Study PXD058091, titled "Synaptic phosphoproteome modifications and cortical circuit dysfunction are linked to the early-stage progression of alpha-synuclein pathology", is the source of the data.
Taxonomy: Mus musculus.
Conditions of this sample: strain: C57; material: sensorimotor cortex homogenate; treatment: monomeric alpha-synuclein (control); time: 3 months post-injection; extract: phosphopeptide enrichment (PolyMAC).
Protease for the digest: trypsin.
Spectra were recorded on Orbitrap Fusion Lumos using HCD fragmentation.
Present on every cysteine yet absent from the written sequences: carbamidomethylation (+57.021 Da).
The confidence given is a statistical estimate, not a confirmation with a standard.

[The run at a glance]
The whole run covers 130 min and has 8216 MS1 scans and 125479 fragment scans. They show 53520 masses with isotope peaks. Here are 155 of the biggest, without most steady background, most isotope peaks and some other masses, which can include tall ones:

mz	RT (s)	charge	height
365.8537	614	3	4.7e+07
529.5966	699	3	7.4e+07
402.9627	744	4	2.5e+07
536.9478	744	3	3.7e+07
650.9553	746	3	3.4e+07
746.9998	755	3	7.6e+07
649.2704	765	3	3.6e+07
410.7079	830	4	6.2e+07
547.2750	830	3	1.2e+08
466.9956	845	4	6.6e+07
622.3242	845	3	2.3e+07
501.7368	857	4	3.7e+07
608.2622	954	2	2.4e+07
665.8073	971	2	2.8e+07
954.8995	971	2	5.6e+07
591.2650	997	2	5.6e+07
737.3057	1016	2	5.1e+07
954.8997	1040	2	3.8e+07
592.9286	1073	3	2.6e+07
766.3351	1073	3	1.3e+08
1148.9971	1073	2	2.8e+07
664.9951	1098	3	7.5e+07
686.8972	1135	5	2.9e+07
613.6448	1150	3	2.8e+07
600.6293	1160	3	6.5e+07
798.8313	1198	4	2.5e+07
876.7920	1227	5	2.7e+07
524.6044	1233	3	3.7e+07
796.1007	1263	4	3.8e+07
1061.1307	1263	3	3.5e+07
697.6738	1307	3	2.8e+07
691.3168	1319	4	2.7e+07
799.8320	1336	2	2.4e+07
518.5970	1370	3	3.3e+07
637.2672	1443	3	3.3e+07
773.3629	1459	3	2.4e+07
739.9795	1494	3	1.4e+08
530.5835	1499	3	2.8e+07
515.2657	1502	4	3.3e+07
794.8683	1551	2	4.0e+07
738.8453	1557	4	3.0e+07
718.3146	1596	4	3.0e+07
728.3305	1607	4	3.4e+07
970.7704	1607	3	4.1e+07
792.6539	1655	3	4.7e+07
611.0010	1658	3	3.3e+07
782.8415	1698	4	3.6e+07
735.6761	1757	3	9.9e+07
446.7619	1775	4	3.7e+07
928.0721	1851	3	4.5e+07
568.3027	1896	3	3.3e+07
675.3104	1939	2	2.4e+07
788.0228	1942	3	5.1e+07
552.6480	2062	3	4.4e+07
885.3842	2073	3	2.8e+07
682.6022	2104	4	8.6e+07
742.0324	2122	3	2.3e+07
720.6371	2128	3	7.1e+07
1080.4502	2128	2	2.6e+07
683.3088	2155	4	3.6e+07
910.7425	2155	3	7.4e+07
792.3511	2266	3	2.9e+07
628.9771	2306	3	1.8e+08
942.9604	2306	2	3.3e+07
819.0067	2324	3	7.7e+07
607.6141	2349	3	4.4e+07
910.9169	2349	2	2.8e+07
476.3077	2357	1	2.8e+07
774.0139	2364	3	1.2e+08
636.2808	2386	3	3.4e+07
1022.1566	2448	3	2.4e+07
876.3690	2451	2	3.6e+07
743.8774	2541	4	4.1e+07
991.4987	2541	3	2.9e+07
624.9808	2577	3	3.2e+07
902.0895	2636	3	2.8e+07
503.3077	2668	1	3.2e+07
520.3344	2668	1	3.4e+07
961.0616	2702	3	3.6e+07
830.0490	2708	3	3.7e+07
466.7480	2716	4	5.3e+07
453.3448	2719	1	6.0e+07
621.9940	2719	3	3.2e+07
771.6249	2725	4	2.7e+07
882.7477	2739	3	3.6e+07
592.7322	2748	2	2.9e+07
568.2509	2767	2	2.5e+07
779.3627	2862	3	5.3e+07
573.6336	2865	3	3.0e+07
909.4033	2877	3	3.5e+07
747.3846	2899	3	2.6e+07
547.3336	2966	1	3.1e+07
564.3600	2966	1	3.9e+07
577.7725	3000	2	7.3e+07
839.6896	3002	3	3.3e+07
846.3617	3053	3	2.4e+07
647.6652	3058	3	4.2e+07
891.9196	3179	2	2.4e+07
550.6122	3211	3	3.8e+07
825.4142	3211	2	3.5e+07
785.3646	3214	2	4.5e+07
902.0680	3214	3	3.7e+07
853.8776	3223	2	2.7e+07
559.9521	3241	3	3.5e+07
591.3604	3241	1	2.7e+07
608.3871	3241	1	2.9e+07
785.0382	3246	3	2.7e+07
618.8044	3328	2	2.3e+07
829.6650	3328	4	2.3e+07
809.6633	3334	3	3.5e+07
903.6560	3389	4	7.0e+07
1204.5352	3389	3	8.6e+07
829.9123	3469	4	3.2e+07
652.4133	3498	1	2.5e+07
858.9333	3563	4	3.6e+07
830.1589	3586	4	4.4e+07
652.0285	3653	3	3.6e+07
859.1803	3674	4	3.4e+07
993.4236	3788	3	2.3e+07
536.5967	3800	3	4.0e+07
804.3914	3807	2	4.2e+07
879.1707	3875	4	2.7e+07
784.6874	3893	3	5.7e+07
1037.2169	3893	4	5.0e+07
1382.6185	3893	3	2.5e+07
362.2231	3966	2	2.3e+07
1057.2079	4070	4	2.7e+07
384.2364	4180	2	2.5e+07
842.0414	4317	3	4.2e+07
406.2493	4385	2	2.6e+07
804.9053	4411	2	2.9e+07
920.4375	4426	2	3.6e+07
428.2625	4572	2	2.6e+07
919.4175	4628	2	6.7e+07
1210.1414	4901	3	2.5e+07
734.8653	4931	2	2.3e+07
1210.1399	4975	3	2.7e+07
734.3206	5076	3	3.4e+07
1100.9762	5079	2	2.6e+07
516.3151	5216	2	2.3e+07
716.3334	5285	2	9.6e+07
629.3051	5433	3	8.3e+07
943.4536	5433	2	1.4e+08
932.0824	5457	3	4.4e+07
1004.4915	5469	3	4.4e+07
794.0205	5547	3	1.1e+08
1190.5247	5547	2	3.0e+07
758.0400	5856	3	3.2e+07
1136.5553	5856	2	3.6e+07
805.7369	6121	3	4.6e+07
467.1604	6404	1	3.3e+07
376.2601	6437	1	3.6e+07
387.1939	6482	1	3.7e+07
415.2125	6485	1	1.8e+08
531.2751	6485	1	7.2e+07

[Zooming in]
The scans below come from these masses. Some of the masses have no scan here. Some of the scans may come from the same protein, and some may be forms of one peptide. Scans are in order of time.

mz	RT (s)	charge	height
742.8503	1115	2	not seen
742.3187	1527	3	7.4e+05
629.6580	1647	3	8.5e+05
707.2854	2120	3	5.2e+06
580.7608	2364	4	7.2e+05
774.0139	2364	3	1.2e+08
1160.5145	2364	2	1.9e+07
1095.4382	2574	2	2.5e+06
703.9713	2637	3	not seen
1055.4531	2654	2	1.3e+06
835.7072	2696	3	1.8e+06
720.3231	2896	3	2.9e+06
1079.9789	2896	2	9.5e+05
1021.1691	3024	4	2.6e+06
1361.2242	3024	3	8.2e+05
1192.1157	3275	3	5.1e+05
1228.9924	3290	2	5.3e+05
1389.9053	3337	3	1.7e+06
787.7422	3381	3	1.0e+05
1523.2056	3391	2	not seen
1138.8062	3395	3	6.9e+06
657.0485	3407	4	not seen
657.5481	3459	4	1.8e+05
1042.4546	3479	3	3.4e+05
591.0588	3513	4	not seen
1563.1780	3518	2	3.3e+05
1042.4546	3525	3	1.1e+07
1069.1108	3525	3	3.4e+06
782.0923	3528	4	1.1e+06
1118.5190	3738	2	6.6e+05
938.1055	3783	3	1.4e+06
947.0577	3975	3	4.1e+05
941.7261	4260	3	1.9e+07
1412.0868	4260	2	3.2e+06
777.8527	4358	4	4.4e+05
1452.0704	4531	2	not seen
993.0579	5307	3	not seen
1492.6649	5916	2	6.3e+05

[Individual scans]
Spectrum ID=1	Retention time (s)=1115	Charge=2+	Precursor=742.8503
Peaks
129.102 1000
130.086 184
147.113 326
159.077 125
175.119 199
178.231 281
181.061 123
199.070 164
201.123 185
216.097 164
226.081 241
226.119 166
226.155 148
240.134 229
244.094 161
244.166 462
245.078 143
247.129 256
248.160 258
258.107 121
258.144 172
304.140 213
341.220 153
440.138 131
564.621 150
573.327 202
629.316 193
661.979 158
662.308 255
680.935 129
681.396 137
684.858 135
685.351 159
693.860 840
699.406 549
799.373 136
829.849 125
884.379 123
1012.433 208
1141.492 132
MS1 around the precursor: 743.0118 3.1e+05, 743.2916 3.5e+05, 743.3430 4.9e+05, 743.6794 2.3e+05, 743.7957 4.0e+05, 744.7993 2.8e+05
Ion assignments:
  147.113 y1
  248.160 y2
  573.327 y5
  1012.433 y8
  258.144 b2
  129.102 y1-18
  130.086 y1-17
  240.134 b2-18
  693.860 p-98(2+)
Match: KESKEET(ph)PEVTK
Confidence in the match: 80%
Other contenders: KES(ph)KEETPEVTK [5%]
Source protein: Microtubule-associated protein 1B (Map1b, P14873)

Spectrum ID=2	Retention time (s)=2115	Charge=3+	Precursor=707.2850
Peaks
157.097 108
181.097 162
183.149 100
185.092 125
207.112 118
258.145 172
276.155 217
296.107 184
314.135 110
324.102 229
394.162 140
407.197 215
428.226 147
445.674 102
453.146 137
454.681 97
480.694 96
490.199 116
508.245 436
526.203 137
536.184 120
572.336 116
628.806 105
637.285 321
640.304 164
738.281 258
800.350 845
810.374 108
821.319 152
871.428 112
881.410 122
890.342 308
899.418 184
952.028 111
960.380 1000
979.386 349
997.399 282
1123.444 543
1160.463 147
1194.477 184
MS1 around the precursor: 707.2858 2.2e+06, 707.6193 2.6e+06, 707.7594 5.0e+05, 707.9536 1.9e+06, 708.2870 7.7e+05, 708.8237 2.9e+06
Ion assignments:
  276.155 y2
  407.197 y3
  508.245 y4
  637.285 y5
  800.350 y6
  960.380 y7
  480.694 y7(2+)
  1123.444 y8
  1194.477 y9
  526.203 b4
  738.281 b6
  997.399 b9
  1160.463 b10
  258.145 y2-18
  185.092 b2-18
  428.226 b4-98
  640.304 b6-98
  821.319 b7-18
  454.681 b8-18(2+)
  899.418 b9-98
  979.386 b9-18
  490.199 b9-18(2+)
  296.107 internal YC-28
  314.135 internal PDT
  324.102 internal YC
  394.162 internal YET
  453.146 internal CYE
  536.184 internal RS(ph)PD
Match: TTRS(ph)PDTSAYCYETMEK
Confidence in the match: 55%
Other contenders: TT(ph)RSPDTSAYCYETMEK [35%]; T(ph)TRSPDTSAYCYETMEK [5%]
Source protein: Microtubule-associated protein 1B (Map1b, P14873)

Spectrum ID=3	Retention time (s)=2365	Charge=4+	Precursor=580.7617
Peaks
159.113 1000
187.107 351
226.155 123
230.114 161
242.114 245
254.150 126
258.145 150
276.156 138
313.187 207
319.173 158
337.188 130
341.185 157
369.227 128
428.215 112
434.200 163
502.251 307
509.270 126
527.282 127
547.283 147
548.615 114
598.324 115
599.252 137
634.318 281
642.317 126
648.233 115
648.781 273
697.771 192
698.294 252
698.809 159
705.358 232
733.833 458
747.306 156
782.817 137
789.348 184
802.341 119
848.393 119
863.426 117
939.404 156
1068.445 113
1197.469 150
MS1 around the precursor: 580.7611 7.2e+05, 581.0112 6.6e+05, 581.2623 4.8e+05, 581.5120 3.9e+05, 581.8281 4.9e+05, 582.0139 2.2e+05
Ion assignments:
  276.156 y2
  502.251 y4
  648.233 y10(2+)
  697.771 y11(2+)
  747.306 y12(2+)
  782.817 y13(2+)
  187.107 b2
  428.215 b5
  527.282 b6
  258.145 y2-18
  642.317 y6-98
  802.341 y7-98
  939.404 y8-98
  1068.445 y9-98
  1197.469 y10-98
  599.252 y10-98(2+)
  648.781 y11-98(2+)
  733.833 y13-98(2+)
  848.393 y15-98(2+)
  509.270 b6-18
  159.113 a2
  230.114 internal TQ
  242.114 internal SPG
  254.150 internal PGV
  341.185 internal VSPG
Match: SVSPGVTQAVVEEHCAS(ph)PEEK
Confidence in the match: 99%
Source protein: Microtubule-associated protein 1B (Map1b, P14873)

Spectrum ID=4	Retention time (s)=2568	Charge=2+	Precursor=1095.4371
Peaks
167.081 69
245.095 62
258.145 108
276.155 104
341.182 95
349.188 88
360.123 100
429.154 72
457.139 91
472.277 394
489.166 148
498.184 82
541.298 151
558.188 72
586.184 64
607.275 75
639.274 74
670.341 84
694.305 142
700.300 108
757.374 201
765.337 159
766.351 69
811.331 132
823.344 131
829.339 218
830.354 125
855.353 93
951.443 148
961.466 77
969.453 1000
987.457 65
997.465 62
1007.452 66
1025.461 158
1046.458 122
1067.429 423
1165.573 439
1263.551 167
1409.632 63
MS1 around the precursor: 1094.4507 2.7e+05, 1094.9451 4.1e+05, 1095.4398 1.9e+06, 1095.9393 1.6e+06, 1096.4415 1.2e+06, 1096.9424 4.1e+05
Ion assignments:
  276.155 y2
  472.277 y4
  639.274 y5
  855.353 y7
  1067.429 y9
  1263.551 y11
  258.145 y2-18
  541.298 y5-98
  670.341 y6-98
  757.374 y7-98
  969.453 y9-98
  1165.573 y11-98
  1409.632 y13-98
  341.182 b4-98
  700.300 b7-98
  829.339 b8-98
  1025.461 b10-98
  245.095 internal PM(ox)
  360.123 internal PM(ox)D
  489.166 internal PM(ox)DE
Match: ASLS(ph)PM(ox)DEPVPDSES(ph)PVEK
Confidence in the match: 85%
Other contenders: AS(ph)LSPM(ox)DEPVPDSES(ph)PVEK [10%]
Source protein: Microtubule-associated protein 1B (Map1b, P14873)

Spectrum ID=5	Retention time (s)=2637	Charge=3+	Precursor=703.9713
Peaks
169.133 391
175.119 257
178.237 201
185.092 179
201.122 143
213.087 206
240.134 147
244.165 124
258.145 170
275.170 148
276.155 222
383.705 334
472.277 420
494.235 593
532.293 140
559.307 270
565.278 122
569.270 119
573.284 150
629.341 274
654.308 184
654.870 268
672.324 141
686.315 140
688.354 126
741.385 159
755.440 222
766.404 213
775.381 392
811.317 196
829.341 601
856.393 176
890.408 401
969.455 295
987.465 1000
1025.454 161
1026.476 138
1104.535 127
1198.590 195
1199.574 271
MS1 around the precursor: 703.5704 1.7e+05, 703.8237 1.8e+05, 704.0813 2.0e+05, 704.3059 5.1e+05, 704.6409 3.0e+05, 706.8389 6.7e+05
Relative to scan 4, this peptide measures about 79.97 Da lighter. Recurring here: that scan's y2 and y4. Shifted by that mass: that scan's y5 to 559.307, y7 to 775.381, y9 to 987.465.
Ion assignments:
  276.155 y2
  472.277 y4
  559.307 y5
  688.354 y6
  775.381 y7
  890.408 y8
  987.465 y9
  494.235 y9(2+)
  258.145 y2-18
  969.455 y9-18
  829.341 b8-98
  1025.454 b10-98
  244.165 a3
  185.092 internal SP
  201.122 internal SL
  213.087 internal PD
Match: ASLS(ph)PM(ox)DEPVPDSESPVEK
Confidence in the match: 80%
Other contenders: AS(ph)LSPM(ox)DEPVPDSESPVEK [10%]
Source protein: Microtubule-associated protein 1B (Map1b, P14873)

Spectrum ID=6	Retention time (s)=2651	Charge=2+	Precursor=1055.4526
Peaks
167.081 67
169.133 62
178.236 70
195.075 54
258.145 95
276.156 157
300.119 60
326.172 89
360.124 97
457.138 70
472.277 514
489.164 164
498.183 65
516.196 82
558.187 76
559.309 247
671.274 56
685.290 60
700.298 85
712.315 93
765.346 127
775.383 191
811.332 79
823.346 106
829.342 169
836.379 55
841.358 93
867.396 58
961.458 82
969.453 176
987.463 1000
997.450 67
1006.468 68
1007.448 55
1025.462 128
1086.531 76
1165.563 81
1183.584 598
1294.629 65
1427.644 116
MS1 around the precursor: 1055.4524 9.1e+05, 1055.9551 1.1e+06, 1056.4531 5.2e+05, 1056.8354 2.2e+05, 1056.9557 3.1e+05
Relative to scan 4, the neutral mass is about 79.97 Da lighter. The peaks in common include that scan's y2 and y4. Moved by the same mass: scan 4's y5 to 559.309, y7 to 775.383, y9 to 987.463, y11 to 1183.584.
Ion assignments:
  276.156 y2
  472.277 y4
  559.309 y5
  775.383 y7
  987.463 y9
  1086.531 y10
  1183.584 y11
  1427.644 y13
  836.379 y15(2+)
  258.145 y2-18
  969.453 y9-18
  700.298 b7-98
  829.342 b8-98
  1025.462 b10-98
  1006.468 p-98(2+)
  300.119 internal PDS
  326.172 internal EPV
  360.124 internal PM(ox)D
  489.164 internal PM(ox)DE
  516.196 internal PDSES
  685.290 internal PM(ox)DEPV
Match: ASLS(ph)PM(ox)DEPVPDSESPVEK
Confidence in the match: 90%
Other contenders: AS(ph)LSPM(ox)DEPVPDSESPVEK [5%]
Source protein: Microtubule-associated protein 1B (Map1b, P14873)

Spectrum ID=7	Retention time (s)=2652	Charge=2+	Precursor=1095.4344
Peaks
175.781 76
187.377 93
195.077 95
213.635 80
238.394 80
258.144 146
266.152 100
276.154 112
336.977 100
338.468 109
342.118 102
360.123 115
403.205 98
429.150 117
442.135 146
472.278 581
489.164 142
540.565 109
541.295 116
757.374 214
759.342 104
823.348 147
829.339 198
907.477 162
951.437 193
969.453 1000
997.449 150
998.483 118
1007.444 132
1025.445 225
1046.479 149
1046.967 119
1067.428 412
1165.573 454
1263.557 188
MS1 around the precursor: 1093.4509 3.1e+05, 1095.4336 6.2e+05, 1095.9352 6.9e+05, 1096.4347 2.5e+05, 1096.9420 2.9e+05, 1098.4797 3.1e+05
The same precursor as scan 4. Recurring here: scan 4's y2, y4, y9 and y11.
Ion assignments:
  276.154 y2
  472.278 y4
  1067.428 y9
  1263.557 y11
  258.144 y2-18
  541.295 y5-98
  757.374 y7-98
  969.453 y9-98
  1165.573 y11-98
  829.339 b8-98
  1025.445 b10-98
  360.123 internal PM(ox)D
  489.164 internal PM(ox)DE
Match: ASLS(ph)PM(ox)DEPVPDSES(ph)PVEK
Confidence in the match: 75%
Other contenders: AS(ph)LSPM(ox)DEPVPDSES(ph)PVEK [10%]; none of these [15%]
Source protein: Microtubule-associated protein 1B (Map1b, P14873)

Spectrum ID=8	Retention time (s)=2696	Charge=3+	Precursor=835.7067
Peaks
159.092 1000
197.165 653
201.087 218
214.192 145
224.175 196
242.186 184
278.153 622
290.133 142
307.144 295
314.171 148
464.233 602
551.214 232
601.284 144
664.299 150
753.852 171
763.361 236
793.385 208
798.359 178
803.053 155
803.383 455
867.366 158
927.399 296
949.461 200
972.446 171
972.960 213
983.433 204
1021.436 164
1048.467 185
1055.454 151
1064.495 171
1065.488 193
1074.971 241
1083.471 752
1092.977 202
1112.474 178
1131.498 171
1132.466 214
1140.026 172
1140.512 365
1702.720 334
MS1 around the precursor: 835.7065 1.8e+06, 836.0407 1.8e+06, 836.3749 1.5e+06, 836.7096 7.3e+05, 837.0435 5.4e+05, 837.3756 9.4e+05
Ion assignments:
  278.153 y2
  464.233 y3
  290.133 y4(2+)
  867.366 y7
  1055.454 y9
  1112.474 y10
  1132.466 y19(2+)
  242.186 b2
  1021.436 b18(2+)
  983.433 y17-98(2+)
  1083.471 y19-98(2+)
  1140.026 y20-98(2+)
  224.175 b2-18
  972.446 b18-98(2+)
  1065.488 b19-98(2+)
  214.192 a2
  803.053 p-98(3+)
  201.087 internal AE
  314.171 internal IAE
  159.092 imm(W)
Match: KIAELEEERS(ph)QGSTSNSDWMK
Confidence in the match: 85%
Other contenders: none of these [15%]
Source protein: Microtubule-associated protein 1B (Map1b, P14873)

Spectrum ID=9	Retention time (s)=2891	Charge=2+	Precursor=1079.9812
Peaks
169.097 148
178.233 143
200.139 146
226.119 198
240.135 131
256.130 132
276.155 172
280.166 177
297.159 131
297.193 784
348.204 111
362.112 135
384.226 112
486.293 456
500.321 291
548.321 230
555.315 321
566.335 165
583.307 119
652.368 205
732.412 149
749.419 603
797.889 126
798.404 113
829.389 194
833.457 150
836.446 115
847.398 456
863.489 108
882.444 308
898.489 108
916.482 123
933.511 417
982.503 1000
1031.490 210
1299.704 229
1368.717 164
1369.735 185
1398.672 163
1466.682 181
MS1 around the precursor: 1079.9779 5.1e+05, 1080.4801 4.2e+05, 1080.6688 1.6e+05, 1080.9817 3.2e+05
Ion assignments:
  276.155 y2
  486.293 y4
  847.398 y7
  1031.490 y9
  555.315 y5-98
  652.368 y6-98
  749.419 y7-98
  829.389 y7-18
  836.446 y8-98
  933.511 y9-98
  280.166 b3-18
  566.335 b6-98
  863.489 b9-98
  256.130 internal SPA
  297.193 internal PAK
  362.112 internal PPS(ph)
  384.226 internal SPAK
Match: LSPAKS(ph)PSLS(ph)PSPPS(ph)PIEK
Confidence in the match: 90%
Source protein: Microtubule-associated protein 1B (Map1b, P14873)

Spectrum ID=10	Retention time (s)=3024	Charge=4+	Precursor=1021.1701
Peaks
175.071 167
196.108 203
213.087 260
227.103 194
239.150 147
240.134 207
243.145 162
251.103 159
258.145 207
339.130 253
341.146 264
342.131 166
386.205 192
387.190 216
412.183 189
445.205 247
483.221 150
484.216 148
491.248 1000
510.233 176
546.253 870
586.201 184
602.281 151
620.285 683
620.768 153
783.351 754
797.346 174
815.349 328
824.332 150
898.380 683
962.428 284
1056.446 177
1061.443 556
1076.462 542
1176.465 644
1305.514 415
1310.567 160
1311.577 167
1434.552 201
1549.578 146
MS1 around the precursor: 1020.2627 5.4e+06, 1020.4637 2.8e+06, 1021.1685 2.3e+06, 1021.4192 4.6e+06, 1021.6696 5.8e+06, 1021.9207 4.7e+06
Ion assignments:
  491.248 y4
  620.285 y5
  783.351 y6
  898.380 y7
  1061.443 y8
  1176.465 y9
  1305.514 y10
  1434.552 y11
  1549.578 y12
  445.205 b5
  546.253 b6
  815.349 b9
  962.428 b10
  1076.462 b11
  1310.567 b13
  258.145 y2-18
  386.205 y3-18
  387.190 y3-17
  602.281 y5-18
  797.346 b9-18
  175.071 a2
  213.087 internal PD
  227.103 internal PE
  243.145 internal GGK
  341.146 internal PEN
  342.131 internal PDE
  412.183 internal PENA
  483.221 internal PENAA
  586.201 internal PDEED
  1311.577 b13 isotope
Match: DSGGKTPGDFNYAYQKPENAAGS(ph)PDEEDYDYESQEK
Confidence in the match: 90%
Source protein: Microtubule-associated protein 1B (Map1b, P14873)

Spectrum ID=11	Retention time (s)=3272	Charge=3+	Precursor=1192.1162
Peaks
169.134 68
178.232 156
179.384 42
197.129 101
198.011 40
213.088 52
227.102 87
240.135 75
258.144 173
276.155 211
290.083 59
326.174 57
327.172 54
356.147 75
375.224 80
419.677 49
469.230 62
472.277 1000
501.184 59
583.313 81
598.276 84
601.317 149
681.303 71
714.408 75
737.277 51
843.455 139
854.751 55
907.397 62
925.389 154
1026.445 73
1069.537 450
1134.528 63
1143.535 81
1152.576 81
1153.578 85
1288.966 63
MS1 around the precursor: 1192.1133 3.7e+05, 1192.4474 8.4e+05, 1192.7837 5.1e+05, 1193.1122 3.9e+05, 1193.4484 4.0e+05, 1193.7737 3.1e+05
Ion assignments:
  276.155 y2
  375.224 y3
  472.277 y4
  601.317 y5
  714.408 y6
  843.455 y7
  1069.537 y9
  258.144 y2-18
  583.313 y5-18
  1152.576 y10-98
  681.303 y11-17(2+)
  925.389 b10-98
  1026.445 b11-98
  169.134 internal PV-28
  197.129 internal PV
  213.088 internal PD
  227.102 internal PE
  290.083 internal EC
  356.147 internal PEE
  469.230 internal PEEL
  598.276 internal PEELE
  1153.578 y10-98 isotope
Match: GSAES(ph)PDEGITTT(ph)EGEGECEQT(ph)PEELEPVEK
Confidence in the match: 30%
Other contenders: GSAES(ph)PDEGITT(ph)TEGEGECEQT(ph)PEELEPVEK [25%]; GSAES(ph)PDEGIT(ph)TTEGEGECEQT(ph)PEELEPVEK [10%]; GS(ph)AESPDEGITTT(ph)EGEGECEQT(ph)PEELEPVEK [5%]; none of these [30%]
Source protein: Microtubule-associated protein 1B (Map1b, P14873), if the peptide is right

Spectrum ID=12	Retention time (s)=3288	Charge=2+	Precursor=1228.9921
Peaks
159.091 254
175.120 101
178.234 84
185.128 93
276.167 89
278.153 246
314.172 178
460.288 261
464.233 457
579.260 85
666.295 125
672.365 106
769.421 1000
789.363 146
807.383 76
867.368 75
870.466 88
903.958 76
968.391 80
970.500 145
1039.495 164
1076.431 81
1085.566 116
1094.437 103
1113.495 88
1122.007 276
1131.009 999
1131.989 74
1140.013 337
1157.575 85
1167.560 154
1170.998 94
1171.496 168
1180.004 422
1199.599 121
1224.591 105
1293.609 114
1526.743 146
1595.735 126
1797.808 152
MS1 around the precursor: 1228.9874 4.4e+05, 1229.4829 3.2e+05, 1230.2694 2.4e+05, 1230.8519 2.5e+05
Compared with scan 8, this peptide measures about 48.13 Da lighter. Shared peaks include that scan's y2, y3 and y7.
Ion assignments:
  278.153 y2
  464.233 y3
  579.260 y4
  666.295 y5
  867.368 y7
  185.128 b2
  314.172 b3
  1167.560 b10-98
  1224.591 b11-98
  1180.004 p-98(2+)
  159.091 imm(W)
Match: IAELEEERS(ph)QGS(ph)TSNSDWMK
Confidence in the match: 55%
Other contenders: IAELEEERS(ph)QGST(ph)SNSDWMK [40%]
Source protein: Microtubule-associated protein 1B (Map1b, P14873)

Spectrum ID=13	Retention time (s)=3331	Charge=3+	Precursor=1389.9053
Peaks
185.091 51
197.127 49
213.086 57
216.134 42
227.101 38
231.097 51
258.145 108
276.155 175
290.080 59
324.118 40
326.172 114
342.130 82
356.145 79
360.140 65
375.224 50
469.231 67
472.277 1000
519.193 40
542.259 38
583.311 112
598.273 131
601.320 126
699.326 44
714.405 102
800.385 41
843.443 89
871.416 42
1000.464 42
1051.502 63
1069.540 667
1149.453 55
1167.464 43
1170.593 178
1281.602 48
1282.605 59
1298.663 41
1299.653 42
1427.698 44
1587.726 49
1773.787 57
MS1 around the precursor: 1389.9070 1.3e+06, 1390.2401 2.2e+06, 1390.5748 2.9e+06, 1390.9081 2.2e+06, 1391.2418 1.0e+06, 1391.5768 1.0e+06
Ion assignments:
  276.155 y2
  375.224 y3
  472.277 y4
  601.320 y5
  714.405 y6
  843.443 y7
  1069.540 y9
  1170.593 y10
  1298.663 y11
  1427.698 y12
  1587.726 y13
  1773.787 y15
  231.097 b2
  360.140 b3
  258.145 y2-18
  583.311 y5-18
  213.086 b2-18
  342.130 b3-18
  800.385 b8-98
  871.416 b9-98
  1000.464 b10-98
  1167.464 b11-98
  197.127 internal PV
  227.101 internal PE
  290.080 internal EC
  326.172 internal EPV
  356.145 internal PEE
  469.231 internal PEEL
  598.273 internal PEELE
Match: ETEVS(ph)KGSAES(ph)PDEGITTTEGEGECEQTPEELEPVEK
Confidence in the match: 40%
Other contenders: ETEVSKGS(ph)AES(ph)PDEGITTTEGEGECEQTPEELEPVEK [35%]; none of these [25%]
Source protein: Microtubule-associated protein 1B (Map1b, P14873), if the peptide is right

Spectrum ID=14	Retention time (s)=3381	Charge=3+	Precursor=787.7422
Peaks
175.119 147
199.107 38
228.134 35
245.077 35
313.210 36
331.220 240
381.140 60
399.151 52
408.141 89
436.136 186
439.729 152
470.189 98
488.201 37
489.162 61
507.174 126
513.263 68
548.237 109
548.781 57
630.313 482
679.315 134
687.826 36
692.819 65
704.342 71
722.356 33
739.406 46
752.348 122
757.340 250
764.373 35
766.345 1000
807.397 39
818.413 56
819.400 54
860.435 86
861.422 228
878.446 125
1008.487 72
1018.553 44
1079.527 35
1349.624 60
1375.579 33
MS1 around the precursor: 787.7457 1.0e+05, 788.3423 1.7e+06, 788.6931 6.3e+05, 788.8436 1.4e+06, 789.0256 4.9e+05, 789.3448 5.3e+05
Ion assignments:
  175.119 y1
  228.134 b2
  1018.553 y19-98(2+)
Match: VQSLEGEKLSPKSDIS(ph)PLTPR
Confidence in the match: 35%
Other contenders: VQSLEGEKLSPKSDISPLT(ph)PR [10%]; VQSLEGEKLS(ph)PKSDISPLTPR [10%]; VQSLEGEKLSPKS(ph)DISPLTPR [5%]; none of these [40%]
Source protein: Microtubule-associated protein 1B (Map1b, P14873), if the peptide is right

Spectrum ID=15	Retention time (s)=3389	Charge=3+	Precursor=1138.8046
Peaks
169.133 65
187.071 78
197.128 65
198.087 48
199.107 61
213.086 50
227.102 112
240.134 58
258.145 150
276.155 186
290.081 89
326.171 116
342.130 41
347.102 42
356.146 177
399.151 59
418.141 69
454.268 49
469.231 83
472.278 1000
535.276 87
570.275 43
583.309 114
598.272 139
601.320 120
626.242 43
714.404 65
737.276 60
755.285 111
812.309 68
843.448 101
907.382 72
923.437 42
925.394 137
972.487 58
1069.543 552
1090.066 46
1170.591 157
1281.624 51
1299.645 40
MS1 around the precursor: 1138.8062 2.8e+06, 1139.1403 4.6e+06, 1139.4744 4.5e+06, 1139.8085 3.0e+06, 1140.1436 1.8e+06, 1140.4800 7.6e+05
Ion assignments:
  276.155 y2
  472.278 y4
  601.320 y5
  714.404 y6
  843.448 y7
  972.487 y8
  1069.543 y9
  535.276 y9(2+)
  1170.591 y10
  258.145 y2-18
  454.268 y4-18
  583.309 y5-18
  1281.624 y11-17
  198.087 b3-18
  626.242 b7-98
  755.285 b8-98
  812.309 b9-98
  925.394 b10-98
  169.133 internal PV-28
  187.071 internal EG
  197.128 internal PV
  199.107 internal TP
  213.086 internal PD
  227.102 internal PE
  290.081 internal EC
  326.171 internal EPV
  342.130 internal PDE
  347.102 internal GEC
  356.146 internal PEE
  399.151 internal PDEG
  418.141 internal CEQ
  469.231 internal PEEL
  598.272 internal PEELE
Match: GSAES(ph)PDEGITTTEGEGECEQTPEELEPVEK
Confidence in the match: 75%
Other contenders: GS(ph)AESPDEGITTTEGEGECEQTPEELEPVEK [10%]
Source protein: Microtubule-associated protein 1B (Map1b, P14873)

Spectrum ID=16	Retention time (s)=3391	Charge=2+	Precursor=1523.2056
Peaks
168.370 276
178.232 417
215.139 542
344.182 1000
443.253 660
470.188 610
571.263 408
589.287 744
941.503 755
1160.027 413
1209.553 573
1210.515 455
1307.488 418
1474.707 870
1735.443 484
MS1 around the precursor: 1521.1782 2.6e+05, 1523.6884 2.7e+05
Ion assignments:
  589.287 y5
  215.139 b2
  344.182 b3
  443.253 b4
  941.503 b9
  1209.553 y10-98
  1160.027 y22-98(2+)
Match: TLEVVSPSQSVTGSAGHTPYYQS(ph)PTDEK
Confidence in the match: 85%
Other contenders: none of these [15%]
Source protein: Microtubule-associated protein 1B (Map1b, P14873)

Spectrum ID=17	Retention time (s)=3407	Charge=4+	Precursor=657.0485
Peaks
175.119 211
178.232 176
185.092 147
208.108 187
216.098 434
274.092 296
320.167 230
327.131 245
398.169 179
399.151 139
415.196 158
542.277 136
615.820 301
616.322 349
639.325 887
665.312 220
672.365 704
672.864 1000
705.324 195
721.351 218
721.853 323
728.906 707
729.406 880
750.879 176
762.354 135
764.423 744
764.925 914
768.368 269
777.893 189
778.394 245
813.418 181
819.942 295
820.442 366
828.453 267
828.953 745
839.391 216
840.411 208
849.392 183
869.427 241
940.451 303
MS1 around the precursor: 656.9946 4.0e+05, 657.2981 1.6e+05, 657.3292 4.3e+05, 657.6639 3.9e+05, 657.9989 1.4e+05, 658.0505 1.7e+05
Ion assignments:
  175.119 y1
  542.277 y4
  639.325 y5
  320.167 y5(2+)
  768.368 y6
  940.451 y8
  762.354 b8-98
  849.392 b9-98
Match: ET(ph)AAAHQASSSPPIDAATAEPYGFR
Confidence in the match: 40%
Other contenders: ETAAAHQASSS(ph)PPIDAATAEPYGFR [35%]; ETAAAHQASS(ph)SPPIDAATAEPYGFR [5%]; ETAAAHQAS(ph)SSPPIDAATAEPYGFR [5%]
Source protein: Microtubule-associated protein 1B (Map1b, P14873)

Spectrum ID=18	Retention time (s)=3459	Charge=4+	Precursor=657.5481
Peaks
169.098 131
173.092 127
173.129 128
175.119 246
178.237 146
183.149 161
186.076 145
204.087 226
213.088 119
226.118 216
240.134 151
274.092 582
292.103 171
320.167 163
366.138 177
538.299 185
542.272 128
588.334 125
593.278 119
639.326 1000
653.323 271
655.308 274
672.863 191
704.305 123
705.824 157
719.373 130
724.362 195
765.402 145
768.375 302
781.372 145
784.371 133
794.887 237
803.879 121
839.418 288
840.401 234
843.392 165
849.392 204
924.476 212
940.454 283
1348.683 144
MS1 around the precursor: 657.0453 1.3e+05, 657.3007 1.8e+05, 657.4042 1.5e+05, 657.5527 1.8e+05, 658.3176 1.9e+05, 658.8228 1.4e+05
Ion assignments:
  175.119 y1
  542.272 y4
  639.326 y5
  320.167 y5(2+)
  768.375 y6
  940.454 y8
  213.088 b2-18
  849.392 b9-18
Match: ETAAAHQASSS(ph)PPIDAATAEPYGFR via the M+2 peak
Confidence in the match: 50%
Other contenders: ET(ph)AAAHQASSSPPIDAATAEPYGFR via the M+2 peak [15%]; ETAAAHQASS(ph)SPPIDAATAEPYGFR via the M+2 peak [10%]; ETAAAHQAS(ph)SSPPIDAATAEPYGFR via the M+2 peak [10%]
Source protein: Microtubule-associated protein 1B (Map1b, P14873)

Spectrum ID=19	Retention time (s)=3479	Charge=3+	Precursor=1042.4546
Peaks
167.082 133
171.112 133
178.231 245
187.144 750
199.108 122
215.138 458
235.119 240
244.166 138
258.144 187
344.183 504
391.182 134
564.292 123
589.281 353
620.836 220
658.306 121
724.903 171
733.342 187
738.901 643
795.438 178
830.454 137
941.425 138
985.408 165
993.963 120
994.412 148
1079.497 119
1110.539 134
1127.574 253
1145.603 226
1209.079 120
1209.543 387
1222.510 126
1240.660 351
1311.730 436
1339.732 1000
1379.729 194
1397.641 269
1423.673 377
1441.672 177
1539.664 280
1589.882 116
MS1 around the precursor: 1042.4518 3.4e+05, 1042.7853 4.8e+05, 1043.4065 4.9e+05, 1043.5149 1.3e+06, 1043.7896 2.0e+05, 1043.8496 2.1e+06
Ion assignments:
  391.182 y3
  589.281 y5
  215.138 b2
  344.183 b3
  258.144 y2-18
  658.306 y6-98
  1209.543 y10-98
  795.438 b8-98
  187.144 a2
Match: TLEVVS(ph)PSQSVTGSAGHTPYYQS(ph)PTDEK
Confidence in the match: 40%
Other contenders: TLEVVSPSQSVTGSAGHT(ph)PYYQS(ph)PTDEK [25%]; TLEVVSPSQSVTGS(ph)AGHTPYYQS(ph)PTDEK [5%]; TLEVVSPS(ph)QSVTGSAGHTPYYQS(ph)PTDEK [5%]; none of these [25%]
Source protein: Microtubule-associated protein 1B (Map1b, P14873), if the peptide is right

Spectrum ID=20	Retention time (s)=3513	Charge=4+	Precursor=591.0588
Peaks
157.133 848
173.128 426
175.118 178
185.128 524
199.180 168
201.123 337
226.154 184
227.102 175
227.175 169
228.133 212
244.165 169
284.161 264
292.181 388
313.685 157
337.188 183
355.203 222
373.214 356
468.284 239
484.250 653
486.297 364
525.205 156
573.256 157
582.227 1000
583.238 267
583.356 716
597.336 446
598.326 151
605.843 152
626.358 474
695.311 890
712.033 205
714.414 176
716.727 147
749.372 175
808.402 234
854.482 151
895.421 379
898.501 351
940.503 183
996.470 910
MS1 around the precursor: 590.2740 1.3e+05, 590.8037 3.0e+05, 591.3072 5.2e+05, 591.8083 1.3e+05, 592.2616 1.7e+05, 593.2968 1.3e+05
Ion assignments:
  175.118 y1
  373.214 y3
  486.297 y4
  583.356 y5
  292.181 y5(2+)
  898.501 y8
  605.843 y11(2+)
  712.033 y19(3+)
  228.133 b2
  355.203 y3-18
  468.284 y4-18
  597.336 y11-17(2+)
  484.250 b9-17(2+)
Match: VQSLEGEKLS(ph)PKSDISPLTPR
Confidence in the match: 65%
Other contenders: VQS(ph)LEGEKLSPKSDISPLTPR [25%]
Source protein: Microtubule-associated protein 1B (Map1b, P14873)

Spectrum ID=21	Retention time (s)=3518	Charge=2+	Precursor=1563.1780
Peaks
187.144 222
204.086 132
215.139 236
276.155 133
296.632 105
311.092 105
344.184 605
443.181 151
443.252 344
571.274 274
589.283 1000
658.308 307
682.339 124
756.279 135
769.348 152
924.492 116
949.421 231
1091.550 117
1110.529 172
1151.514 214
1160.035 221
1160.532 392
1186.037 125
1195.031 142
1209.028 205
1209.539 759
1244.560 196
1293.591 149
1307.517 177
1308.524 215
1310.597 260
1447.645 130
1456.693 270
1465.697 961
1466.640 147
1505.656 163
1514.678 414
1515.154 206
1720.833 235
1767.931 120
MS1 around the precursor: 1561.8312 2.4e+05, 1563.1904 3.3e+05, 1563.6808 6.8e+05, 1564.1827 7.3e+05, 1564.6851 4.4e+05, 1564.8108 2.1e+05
Against scan 16, this peptide measures about 79.94 Da heavier. Recurring here: that scan's b2, b3, b4 and y5.
Ion assignments:
  276.155 y2
  589.283 y5
  756.279 y6
  1307.517 y10
  1209.028 y22(2+)
  215.139 b2
  344.184 b3
  443.252 b4
  571.274 y5-18
  658.308 y6-98
  949.421 y8-98
  1209.539 y10-98
  1310.597 y11-98
  1447.645 y12-98
  1160.035 y22-98(2+)
  1720.833 b18-98
  187.144 a2
  1160.532 y22-98(2+) isotope
  1308.524 y10 isotope
Match: TLEVVS(ph)PSQSVTGSAGHTPYYQS(ph)PTDEK
Confidence in the match: 80%
Other contenders: none of these [20%]
Source protein: Microtubule-associated protein 1B (Map1b, P14873), if the peptide is right

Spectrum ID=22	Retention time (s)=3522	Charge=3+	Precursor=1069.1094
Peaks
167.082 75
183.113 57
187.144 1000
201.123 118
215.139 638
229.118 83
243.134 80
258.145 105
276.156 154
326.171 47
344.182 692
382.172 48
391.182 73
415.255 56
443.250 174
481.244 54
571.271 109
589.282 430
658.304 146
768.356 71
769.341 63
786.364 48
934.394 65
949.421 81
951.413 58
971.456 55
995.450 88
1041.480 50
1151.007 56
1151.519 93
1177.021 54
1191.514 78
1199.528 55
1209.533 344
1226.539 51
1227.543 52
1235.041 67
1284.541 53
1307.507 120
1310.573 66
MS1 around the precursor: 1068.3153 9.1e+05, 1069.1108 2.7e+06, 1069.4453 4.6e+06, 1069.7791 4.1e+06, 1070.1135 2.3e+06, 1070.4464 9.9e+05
Ion assignments:
  276.156 y2
  391.182 y3
  589.282 y5
  1307.507 y10
  215.139 b2
  344.182 b3
  443.250 b4
  258.145 y2-18
  571.271 y5-18
  658.304 y6-98
  786.364 y7-98
  949.421 y8-98
  1209.533 y10-98
  326.171 b3-18
  187.144 a2
  415.255 a4
  183.113 internal VT-18
  201.123 internal VT
  229.118 internal EV
  243.134 internal LE
Match: TLEVVS(ph)PSQS(ph)VTGSAGHTPYYQS(ph)PTDEK
Confidence in the match: 20%
Other contenders: TLEVVS(ph)PS(ph)QSVTGSAGHTPYYQS(ph)PTDEK [20%]; TLEVVS(ph)PSQSVTGS(ph)AGHTPYYQS(ph)PTDEK [15%]; TLEVVS(ph)PSQSVT(ph)GSAGHTPYYQS(ph)PTDEK [10%]; none of these [35%]
Source protein: Microtubule-associated protein 1B (Map1b, P14873), if the peptide is right

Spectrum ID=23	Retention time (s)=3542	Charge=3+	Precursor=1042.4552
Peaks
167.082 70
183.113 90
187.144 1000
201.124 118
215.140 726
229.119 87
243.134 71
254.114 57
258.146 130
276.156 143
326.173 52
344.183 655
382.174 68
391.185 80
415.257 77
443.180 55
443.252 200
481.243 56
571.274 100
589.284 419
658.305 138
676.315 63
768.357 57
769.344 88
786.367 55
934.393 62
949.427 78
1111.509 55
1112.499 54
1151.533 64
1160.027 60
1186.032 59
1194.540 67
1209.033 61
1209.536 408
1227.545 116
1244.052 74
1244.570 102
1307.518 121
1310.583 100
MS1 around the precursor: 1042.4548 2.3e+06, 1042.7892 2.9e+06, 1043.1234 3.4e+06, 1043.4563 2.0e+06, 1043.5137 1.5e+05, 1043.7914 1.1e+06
Against scan 16, the neutral mass is about 79.95 Da heavier. Shared peaks include scan 16's b2, b3, b4 and y5.
Ion assignments:
  276.156 y2
  391.185 y3
  589.284 y5
  1307.518 y10
  1209.033 y22(2+)
  215.140 b2
  344.183 b3
  443.252 b4
  258.146 y2-18
  571.274 y5-18
  658.305 y6-98
  786.367 y7-98
  949.427 y8-98
  1112.499 y9-98
  1209.536 y10-98
  1310.583 y11-98
  1111.509 y21-98(2+)
  1160.027 y22-98(2+)
  326.173 b3-18
  187.144 a2
  415.257 a4
  183.113 internal VT-18
  201.124 internal VT
  229.119 internal EV
  243.134 internal LE
  443.180 internal PTDE
Match: TLEVVS(ph)PSQSVTGSAGHTPYYQS(ph)PTDEK
Confidence in the match: 95%
Source protein: Microtubule-associated protein 1B (Map1b, P14873)

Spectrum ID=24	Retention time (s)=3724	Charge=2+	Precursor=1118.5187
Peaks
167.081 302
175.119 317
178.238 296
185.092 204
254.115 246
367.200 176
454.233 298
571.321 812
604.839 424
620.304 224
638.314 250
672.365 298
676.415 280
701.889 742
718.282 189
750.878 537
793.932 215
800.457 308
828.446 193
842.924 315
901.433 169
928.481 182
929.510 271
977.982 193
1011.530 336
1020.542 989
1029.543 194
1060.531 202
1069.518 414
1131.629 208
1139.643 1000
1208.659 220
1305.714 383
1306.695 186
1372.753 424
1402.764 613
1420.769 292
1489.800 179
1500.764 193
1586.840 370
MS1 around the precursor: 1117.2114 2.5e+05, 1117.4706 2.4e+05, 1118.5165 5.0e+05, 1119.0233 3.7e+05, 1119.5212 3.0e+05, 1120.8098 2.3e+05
Ion assignments:
  175.119 y1
  571.321 y5
  672.365 y6
  800.457 y7
  929.510 y8
  1139.643 y10
  1500.764 y13
  750.878 y13(2+)
  842.924 y15(2+)
  185.092 b2
  1208.659 y11-98
  604.839 y11-98(2+)
  1305.714 y12-98
  1402.764 y13-98
  701.889 y13-98(2+)
  1489.800 y14-98
  1586.840 y15-98
  793.932 y15-98(2+)
  167.081 b2-18
  254.115 b3-18
  367.200 b4-18
  454.233 b5-98
  638.314 b7-98
  718.282 b7-18
  1069.518 p-98(2+)
Match: SPSLS(ph)PSPPS(ph)PIEKTPLGER
Confidence in the match: 70%
Other contenders: SPS(ph)LSPSPPS(ph)PIEKTPLGER [25%]
Source protein: Microtubule-associated protein 1B (Map1b, P14873)

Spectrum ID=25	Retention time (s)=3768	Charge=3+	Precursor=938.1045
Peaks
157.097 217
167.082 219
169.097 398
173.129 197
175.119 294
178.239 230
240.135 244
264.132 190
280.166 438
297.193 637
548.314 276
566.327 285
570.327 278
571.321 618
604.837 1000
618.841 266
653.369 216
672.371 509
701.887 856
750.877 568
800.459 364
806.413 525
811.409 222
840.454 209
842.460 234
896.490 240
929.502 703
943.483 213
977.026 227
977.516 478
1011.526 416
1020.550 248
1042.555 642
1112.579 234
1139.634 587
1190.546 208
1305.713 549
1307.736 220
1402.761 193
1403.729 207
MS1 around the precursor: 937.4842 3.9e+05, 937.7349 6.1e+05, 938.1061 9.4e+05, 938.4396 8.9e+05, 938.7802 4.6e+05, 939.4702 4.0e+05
Ion assignments:
  175.119 y1
  571.321 y5
  672.371 y6
  800.459 y7
  929.502 y8
  1139.634 y10
  570.327 y10(2+)
  750.877 y13(2+)
  604.837 y11-98(2+)
  1305.713 y12-98
  653.369 y12-98(2+)
  1402.761 y13-98
  701.887 y13-98(2+)
  280.166 b3-18
  566.327 b6-98
  943.483 b9-18
  173.129 a2
  169.097 internal PA
  297.193 internal PAK
Match: LSPAKS(ph)PSLSPS(ph)PPS(ph)PIEKTPLGER
Confidence in the match: 20%
Other contenders: LSPAKS(ph)PSLS(ph)PSPPS(ph)PIEKTPLGER [20%]; LS(ph)PAKSPSLSPS(ph)PPS(ph)PIEKTPLGER [15%]; LS(ph)PAKSPSLS(ph)PSPPS(ph)PIEKTPLGER [10%]; none of these [35%]
Source protein: Microtubule-associated protein 1B (Map1b, P14873), if the peptide is right

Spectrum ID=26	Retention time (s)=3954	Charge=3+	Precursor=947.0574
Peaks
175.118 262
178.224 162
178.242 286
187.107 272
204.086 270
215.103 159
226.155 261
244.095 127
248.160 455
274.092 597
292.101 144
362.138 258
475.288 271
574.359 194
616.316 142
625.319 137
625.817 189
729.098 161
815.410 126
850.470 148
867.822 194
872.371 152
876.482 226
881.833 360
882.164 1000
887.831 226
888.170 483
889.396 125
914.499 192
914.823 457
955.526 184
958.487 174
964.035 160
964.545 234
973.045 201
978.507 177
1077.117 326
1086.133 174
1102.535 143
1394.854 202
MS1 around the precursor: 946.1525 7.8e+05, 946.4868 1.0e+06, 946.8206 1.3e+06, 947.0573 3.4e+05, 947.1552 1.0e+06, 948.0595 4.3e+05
Ion assignments:
  248.160 y2
  475.288 y4
  574.359 y5
  850.470 y7
  215.103 b2
  362.138 b3
  616.316 y11-98(2+)
  187.107 a2
Match: DVM(ox)SDETNNEETES(ph)PSQEFVNITK
Confidence in the match: 60%
Other contenders: DVM(ox)SDETNNEETESPS(ph)QEFVNITK [20%]; none of these [20%]
Source protein: Microtubule-associated protein 1B (Map1b, P14873), if the peptide is right

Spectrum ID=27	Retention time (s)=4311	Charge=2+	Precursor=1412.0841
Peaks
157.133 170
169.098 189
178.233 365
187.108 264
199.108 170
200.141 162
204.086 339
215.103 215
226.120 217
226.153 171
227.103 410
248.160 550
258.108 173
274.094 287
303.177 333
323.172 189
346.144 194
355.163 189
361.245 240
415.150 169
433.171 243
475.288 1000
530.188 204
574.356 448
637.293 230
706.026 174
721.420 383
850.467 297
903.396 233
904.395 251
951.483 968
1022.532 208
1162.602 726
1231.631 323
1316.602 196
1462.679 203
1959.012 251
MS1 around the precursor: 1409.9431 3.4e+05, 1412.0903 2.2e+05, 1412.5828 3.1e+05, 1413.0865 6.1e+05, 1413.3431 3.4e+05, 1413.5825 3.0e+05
Ion assignments:
  248.160 y2
  361.245 y3
  475.288 y4
  574.356 y5
  721.420 y6
  850.467 y7
  1162.602 y10
  215.103 b2
  346.144 b3
  433.171 b4
  1231.631 y11-98
  530.188 b5-18
  187.108 a2
  258.108 internal QE
Match: DVMSDETNNEETES(ph)PSQEFVNITK
Confidence in the match: 85%
Other contenders: none of these [15%]
Source protein: Microtubule-associated protein 1B (Map1b, P14873)

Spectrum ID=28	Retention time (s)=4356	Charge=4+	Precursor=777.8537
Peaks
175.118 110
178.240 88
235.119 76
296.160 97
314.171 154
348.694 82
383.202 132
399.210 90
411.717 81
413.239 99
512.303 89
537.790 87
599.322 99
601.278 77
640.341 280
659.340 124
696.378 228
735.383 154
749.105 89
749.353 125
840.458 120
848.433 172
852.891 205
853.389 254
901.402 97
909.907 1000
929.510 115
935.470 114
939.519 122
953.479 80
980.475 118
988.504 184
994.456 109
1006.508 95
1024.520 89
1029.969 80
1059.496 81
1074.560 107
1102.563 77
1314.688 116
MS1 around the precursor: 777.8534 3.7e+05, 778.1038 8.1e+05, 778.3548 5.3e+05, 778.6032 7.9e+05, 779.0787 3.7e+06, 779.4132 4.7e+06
Ion assignments:
  175.118 y1
  399.210 y3
  512.303 y4
  599.322 y5
  696.378 y6
  348.694 y6(2+)
  383.202 y7-98(2+)
  953.479 y9-98
  1024.520 y10-98
Match: AT(ph)VVVEATEPEPSGSIGNPAASTS(ph)PSLSHR
Confidence in the match: 40%
Other contenders: ATVVVEATEPEPSGS(ph)IGNPAASTS(ph)PSLSHR [15%]; ATVVVEATEPEPS(ph)GSIGNPAASTS(ph)PSLSHR [15%]; ATVVVEAT(ph)EPEPSGSIGNPAASTS(ph)PSLSHR [10%]; none of these [20%]
Source protein: Microtubule-associated protein 1B (Map1b, P14873), if the peptide is right

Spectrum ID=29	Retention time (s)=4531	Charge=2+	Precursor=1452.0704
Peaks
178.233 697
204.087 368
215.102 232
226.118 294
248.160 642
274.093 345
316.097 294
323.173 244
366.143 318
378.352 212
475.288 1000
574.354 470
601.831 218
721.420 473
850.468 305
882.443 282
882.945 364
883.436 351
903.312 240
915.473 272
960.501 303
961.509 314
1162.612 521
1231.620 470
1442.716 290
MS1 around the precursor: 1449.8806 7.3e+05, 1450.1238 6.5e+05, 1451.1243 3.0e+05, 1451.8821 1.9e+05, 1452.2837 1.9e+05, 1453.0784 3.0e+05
Relative to scan 27, the neutral mass is about 79.97 Da heavier. Recurring here: that scan's b2, y2, y4, y5, y6, y7 and y10.
Ion assignments:
  248.160 y2
  475.288 y4
  574.354 y5
  721.420 y6
  850.468 y7
  1162.612 y10
  215.102 b2
  960.501 y8-18
  961.509 y8-17
  1231.620 y11-98
Match: DVMS(ph)DETNNEETES(ph)PSQEFVNITK
Confidence in the match: 50%
Other contenders: DVMSDET(ph)NNEETES(ph)PSQEFVNITK [25%]; DVMSDETNNEET(ph)ES(ph)PSQEFVNITK [10%]
Source protein: Microtubule-associated protein 1B (Map1b, P14873)

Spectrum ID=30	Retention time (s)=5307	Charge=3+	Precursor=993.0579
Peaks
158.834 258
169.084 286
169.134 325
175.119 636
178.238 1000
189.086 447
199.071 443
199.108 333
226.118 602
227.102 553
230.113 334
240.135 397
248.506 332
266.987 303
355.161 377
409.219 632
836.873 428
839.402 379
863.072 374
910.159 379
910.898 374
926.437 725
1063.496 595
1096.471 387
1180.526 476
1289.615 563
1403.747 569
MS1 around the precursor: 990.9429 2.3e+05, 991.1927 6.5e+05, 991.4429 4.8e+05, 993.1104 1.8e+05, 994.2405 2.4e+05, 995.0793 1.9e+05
Ion assignments:
  175.119 y1
  409.219 y3
  839.402 y7
  926.437 y8
  1063.496 y9
  836.873 y15-98(2+)
  199.071 b2-98
Match: S(ph)EQSSMSIEFGQES(ph)PEHSLAMDFSR via the M+1 peak
Confidence in the match: 55%
Other contenders: SEQSS(ph)MSIEFGQES(ph)PEHSLAMDFSR via the M+1 peak [15%]; SEQS(ph)SMSIEFGQES(ph)PEHSLAMDFSR via the M+1 peak [10%]; SEQSSMS(ph)IEFGQES(ph)PEHSLAMDFSR via the M+1 peak [10%]; none of these [10%]
Source protein: Microtubule-associated protein 1B (Map1b, P14873)

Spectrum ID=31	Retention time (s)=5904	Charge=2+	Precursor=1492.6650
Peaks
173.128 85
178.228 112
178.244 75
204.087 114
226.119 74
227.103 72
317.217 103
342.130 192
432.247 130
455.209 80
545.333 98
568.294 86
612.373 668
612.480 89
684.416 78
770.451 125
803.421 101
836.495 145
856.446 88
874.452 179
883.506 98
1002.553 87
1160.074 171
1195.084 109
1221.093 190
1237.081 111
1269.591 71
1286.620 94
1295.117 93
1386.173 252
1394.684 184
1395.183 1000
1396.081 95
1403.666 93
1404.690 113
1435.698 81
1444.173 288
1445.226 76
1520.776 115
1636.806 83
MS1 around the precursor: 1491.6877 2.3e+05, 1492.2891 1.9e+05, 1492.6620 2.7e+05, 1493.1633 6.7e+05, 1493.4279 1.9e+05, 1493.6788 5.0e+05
Ion assignments:
  317.217 y3
  432.247 y4
  545.333 y5
  803.421 y7
  874.452 y8
  1002.553 y9
  1520.776 y13
  1160.074 y20(2+)
  856.446 y8-18
Match: S(ph)LMSS(ph)PEDLTKDFEELKAEEIDVAK
Confidence in the match: 60%
Other contenders: SLMS(ph)S(ph)PEDLTKDFEELKAEEIDVAK [15%]; S(ph)LMS(ph)SPEDLTKDFEELKAEEIDVAK [15%]; none of these [10%]
Source protein: Microtubule-associated protein 1B (Map1b, P14873)

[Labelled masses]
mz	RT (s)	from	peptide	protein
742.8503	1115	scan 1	KESKEET(ph)PEVTK (site uncertain)	Map1b
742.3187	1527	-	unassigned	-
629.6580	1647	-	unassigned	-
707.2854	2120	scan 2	TTRS(ph)PDTSAYCYETMEK (site uncertain)	Map1b
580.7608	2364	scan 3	SVSPGVTQAVVEEHCAS(ph)PEEK	Map1b
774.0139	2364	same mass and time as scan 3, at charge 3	SVSPGVTQAVVEEHCAS(ph)PEEK	Map1b
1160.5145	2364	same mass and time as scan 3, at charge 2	SVSPGVTQAVVEEHCAS(ph)PEEK	Map1b
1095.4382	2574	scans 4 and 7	ASLS(ph)PM(ox)DEPVPDSES(ph)PVEK (site uncertain)	Map1b
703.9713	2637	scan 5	ASLS(ph)PM(ox)DEPVPDSESPVEK (site uncertain)	Map1b
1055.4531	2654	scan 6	ASLS(ph)PM(ox)DEPVPDSESPVEK (site uncertain)	Map1b
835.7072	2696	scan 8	KIAELEEERS(ph)QGSTSNSDWMK	Map1b
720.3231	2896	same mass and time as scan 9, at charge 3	LSPAKS(ph)PSLS(ph)PSPPS(ph)PIEK	Map1b
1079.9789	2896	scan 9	LSPAKS(ph)PSLS(ph)PSPPS(ph)PIEK	Map1b
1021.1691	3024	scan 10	DSGGKTPGDFNYAYQKPENAAGS(ph)PDEEDYDYESQEK	Map1b
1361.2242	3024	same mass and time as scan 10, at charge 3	DSGGKTPGDFNYAYQKPENAAGS(ph)PDEEDYDYESQEK	Map1b
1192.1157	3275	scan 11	GSAES(ph)PDEGITTT(ph)EGEGECEQT(ph)PEELEPVEK (only a guess)	Map1b, if the peptide is right
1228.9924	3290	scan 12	IAELEEERS(ph)QGS(ph)TSNSDWMK (site uncertain)	Map1b
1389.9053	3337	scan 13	ETEVS(ph)KGSAES(ph)PDEGITTTEGEGECEQTPEELEPVEK (only a guess)	Map1b, if the peptide is right
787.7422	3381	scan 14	VQSLEGEKLSPKSDIS(ph)PLTPR (only a guess)	Map1b, if the peptide is right
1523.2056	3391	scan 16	TLEVVSPSQSVTGSAGHTPYYQS(ph)PTDEK	Map1b
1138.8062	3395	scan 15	GSAES(ph)PDEGITTTEGEGECEQTPEELEPVEK (site uncertain)	Map1b
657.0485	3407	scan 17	ET(ph)AAAHQASSSPPIDAATAEPYGFR (site uncertain)	Map1b
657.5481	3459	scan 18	ETAAAHQASSS(ph)PPIDAATAEPYGFR via the M+2 peak (site uncertain)	Map1b
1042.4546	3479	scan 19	TLEVVS(ph)PSQSVTGSAGHTPYYQS(ph)PTDEK (only a guess)	Map1b, if the peptide is right
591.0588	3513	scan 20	VQSLEGEKLS(ph)PKSDISPLTPR (site uncertain)	Map1b
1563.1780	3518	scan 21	TLEVVS(ph)PSQSVTGSAGHTPYYQS(ph)PTDEK (uncertain)	Map1b, if the peptide is right
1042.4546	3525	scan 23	TLEVVS(ph)PSQSVTGSAGHTPYYQS(ph)PTDEK	Map1b
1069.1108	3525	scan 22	TLEVVS(ph)PSQS(ph)VTGSAGHTPYYQS(ph)PTDEK (only a guess)	Map1b, if the peptide is right
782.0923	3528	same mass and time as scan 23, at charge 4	TLEVVS(ph)PSQSVTGSAGHTPYYQS(ph)PTDEK	Map1b
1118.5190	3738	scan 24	SPSLS(ph)PSPPS(ph)PIEKTPLGER (site uncertain)	Map1b
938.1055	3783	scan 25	LSPAKS(ph)PSLSPS(ph)PPS(ph)PIEKTPLGER (only a guess)	Map1b, if the peptide is right
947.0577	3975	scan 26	DVM(ox)SDETNNEETES(ph)PSQEFVNITK (uncertain)	Map1b, if the peptide is right
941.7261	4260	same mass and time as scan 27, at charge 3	DVMSDETNNEETES(ph)PSQEFVNITK	Map1b
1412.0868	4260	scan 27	DVMSDETNNEETES(ph)PSQEFVNITK	Map1b
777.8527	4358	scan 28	AT(ph)VVVEATEPEPSGSIGNPAASTS(ph)PSLSHR (only a guess)	Map1b, if the peptide is right
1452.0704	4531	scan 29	DVMS(ph)DETNNEETES(ph)PSQEFVNITK (site uncertain)	Map1b
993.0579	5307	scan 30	S(ph)EQSSMSIEFGQES(ph)PEHSLAMDFSR via the M+1 peak (site uncertain)	Map1b
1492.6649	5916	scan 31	S(ph)LMSS(ph)PEDLTKDFEELKAEEIDVAK (site uncertain)	Map1b

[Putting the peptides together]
- Scans 1, 2, 3, 4, 5, 6, 7, 8, 9, 10, 12, 15, 16, 17, 18, 20, 23, 24, 27, 29, 30 and 31: 16 peptides of Microtubule-associated protein 1B (Map1b, P14873). These scans cover residues 327-347, 559-570, 825-849, 884-914, 1138-1161, 1246-1270, 1291-1339, 1370-1388, 1636-1660, 1766-1786, 1805-1829, 1855-1890 and 2027-2043 of its 2464 residues. Scans 11, 13, 14, 19, 21, 22, 25, 26 and 28 may belong here too.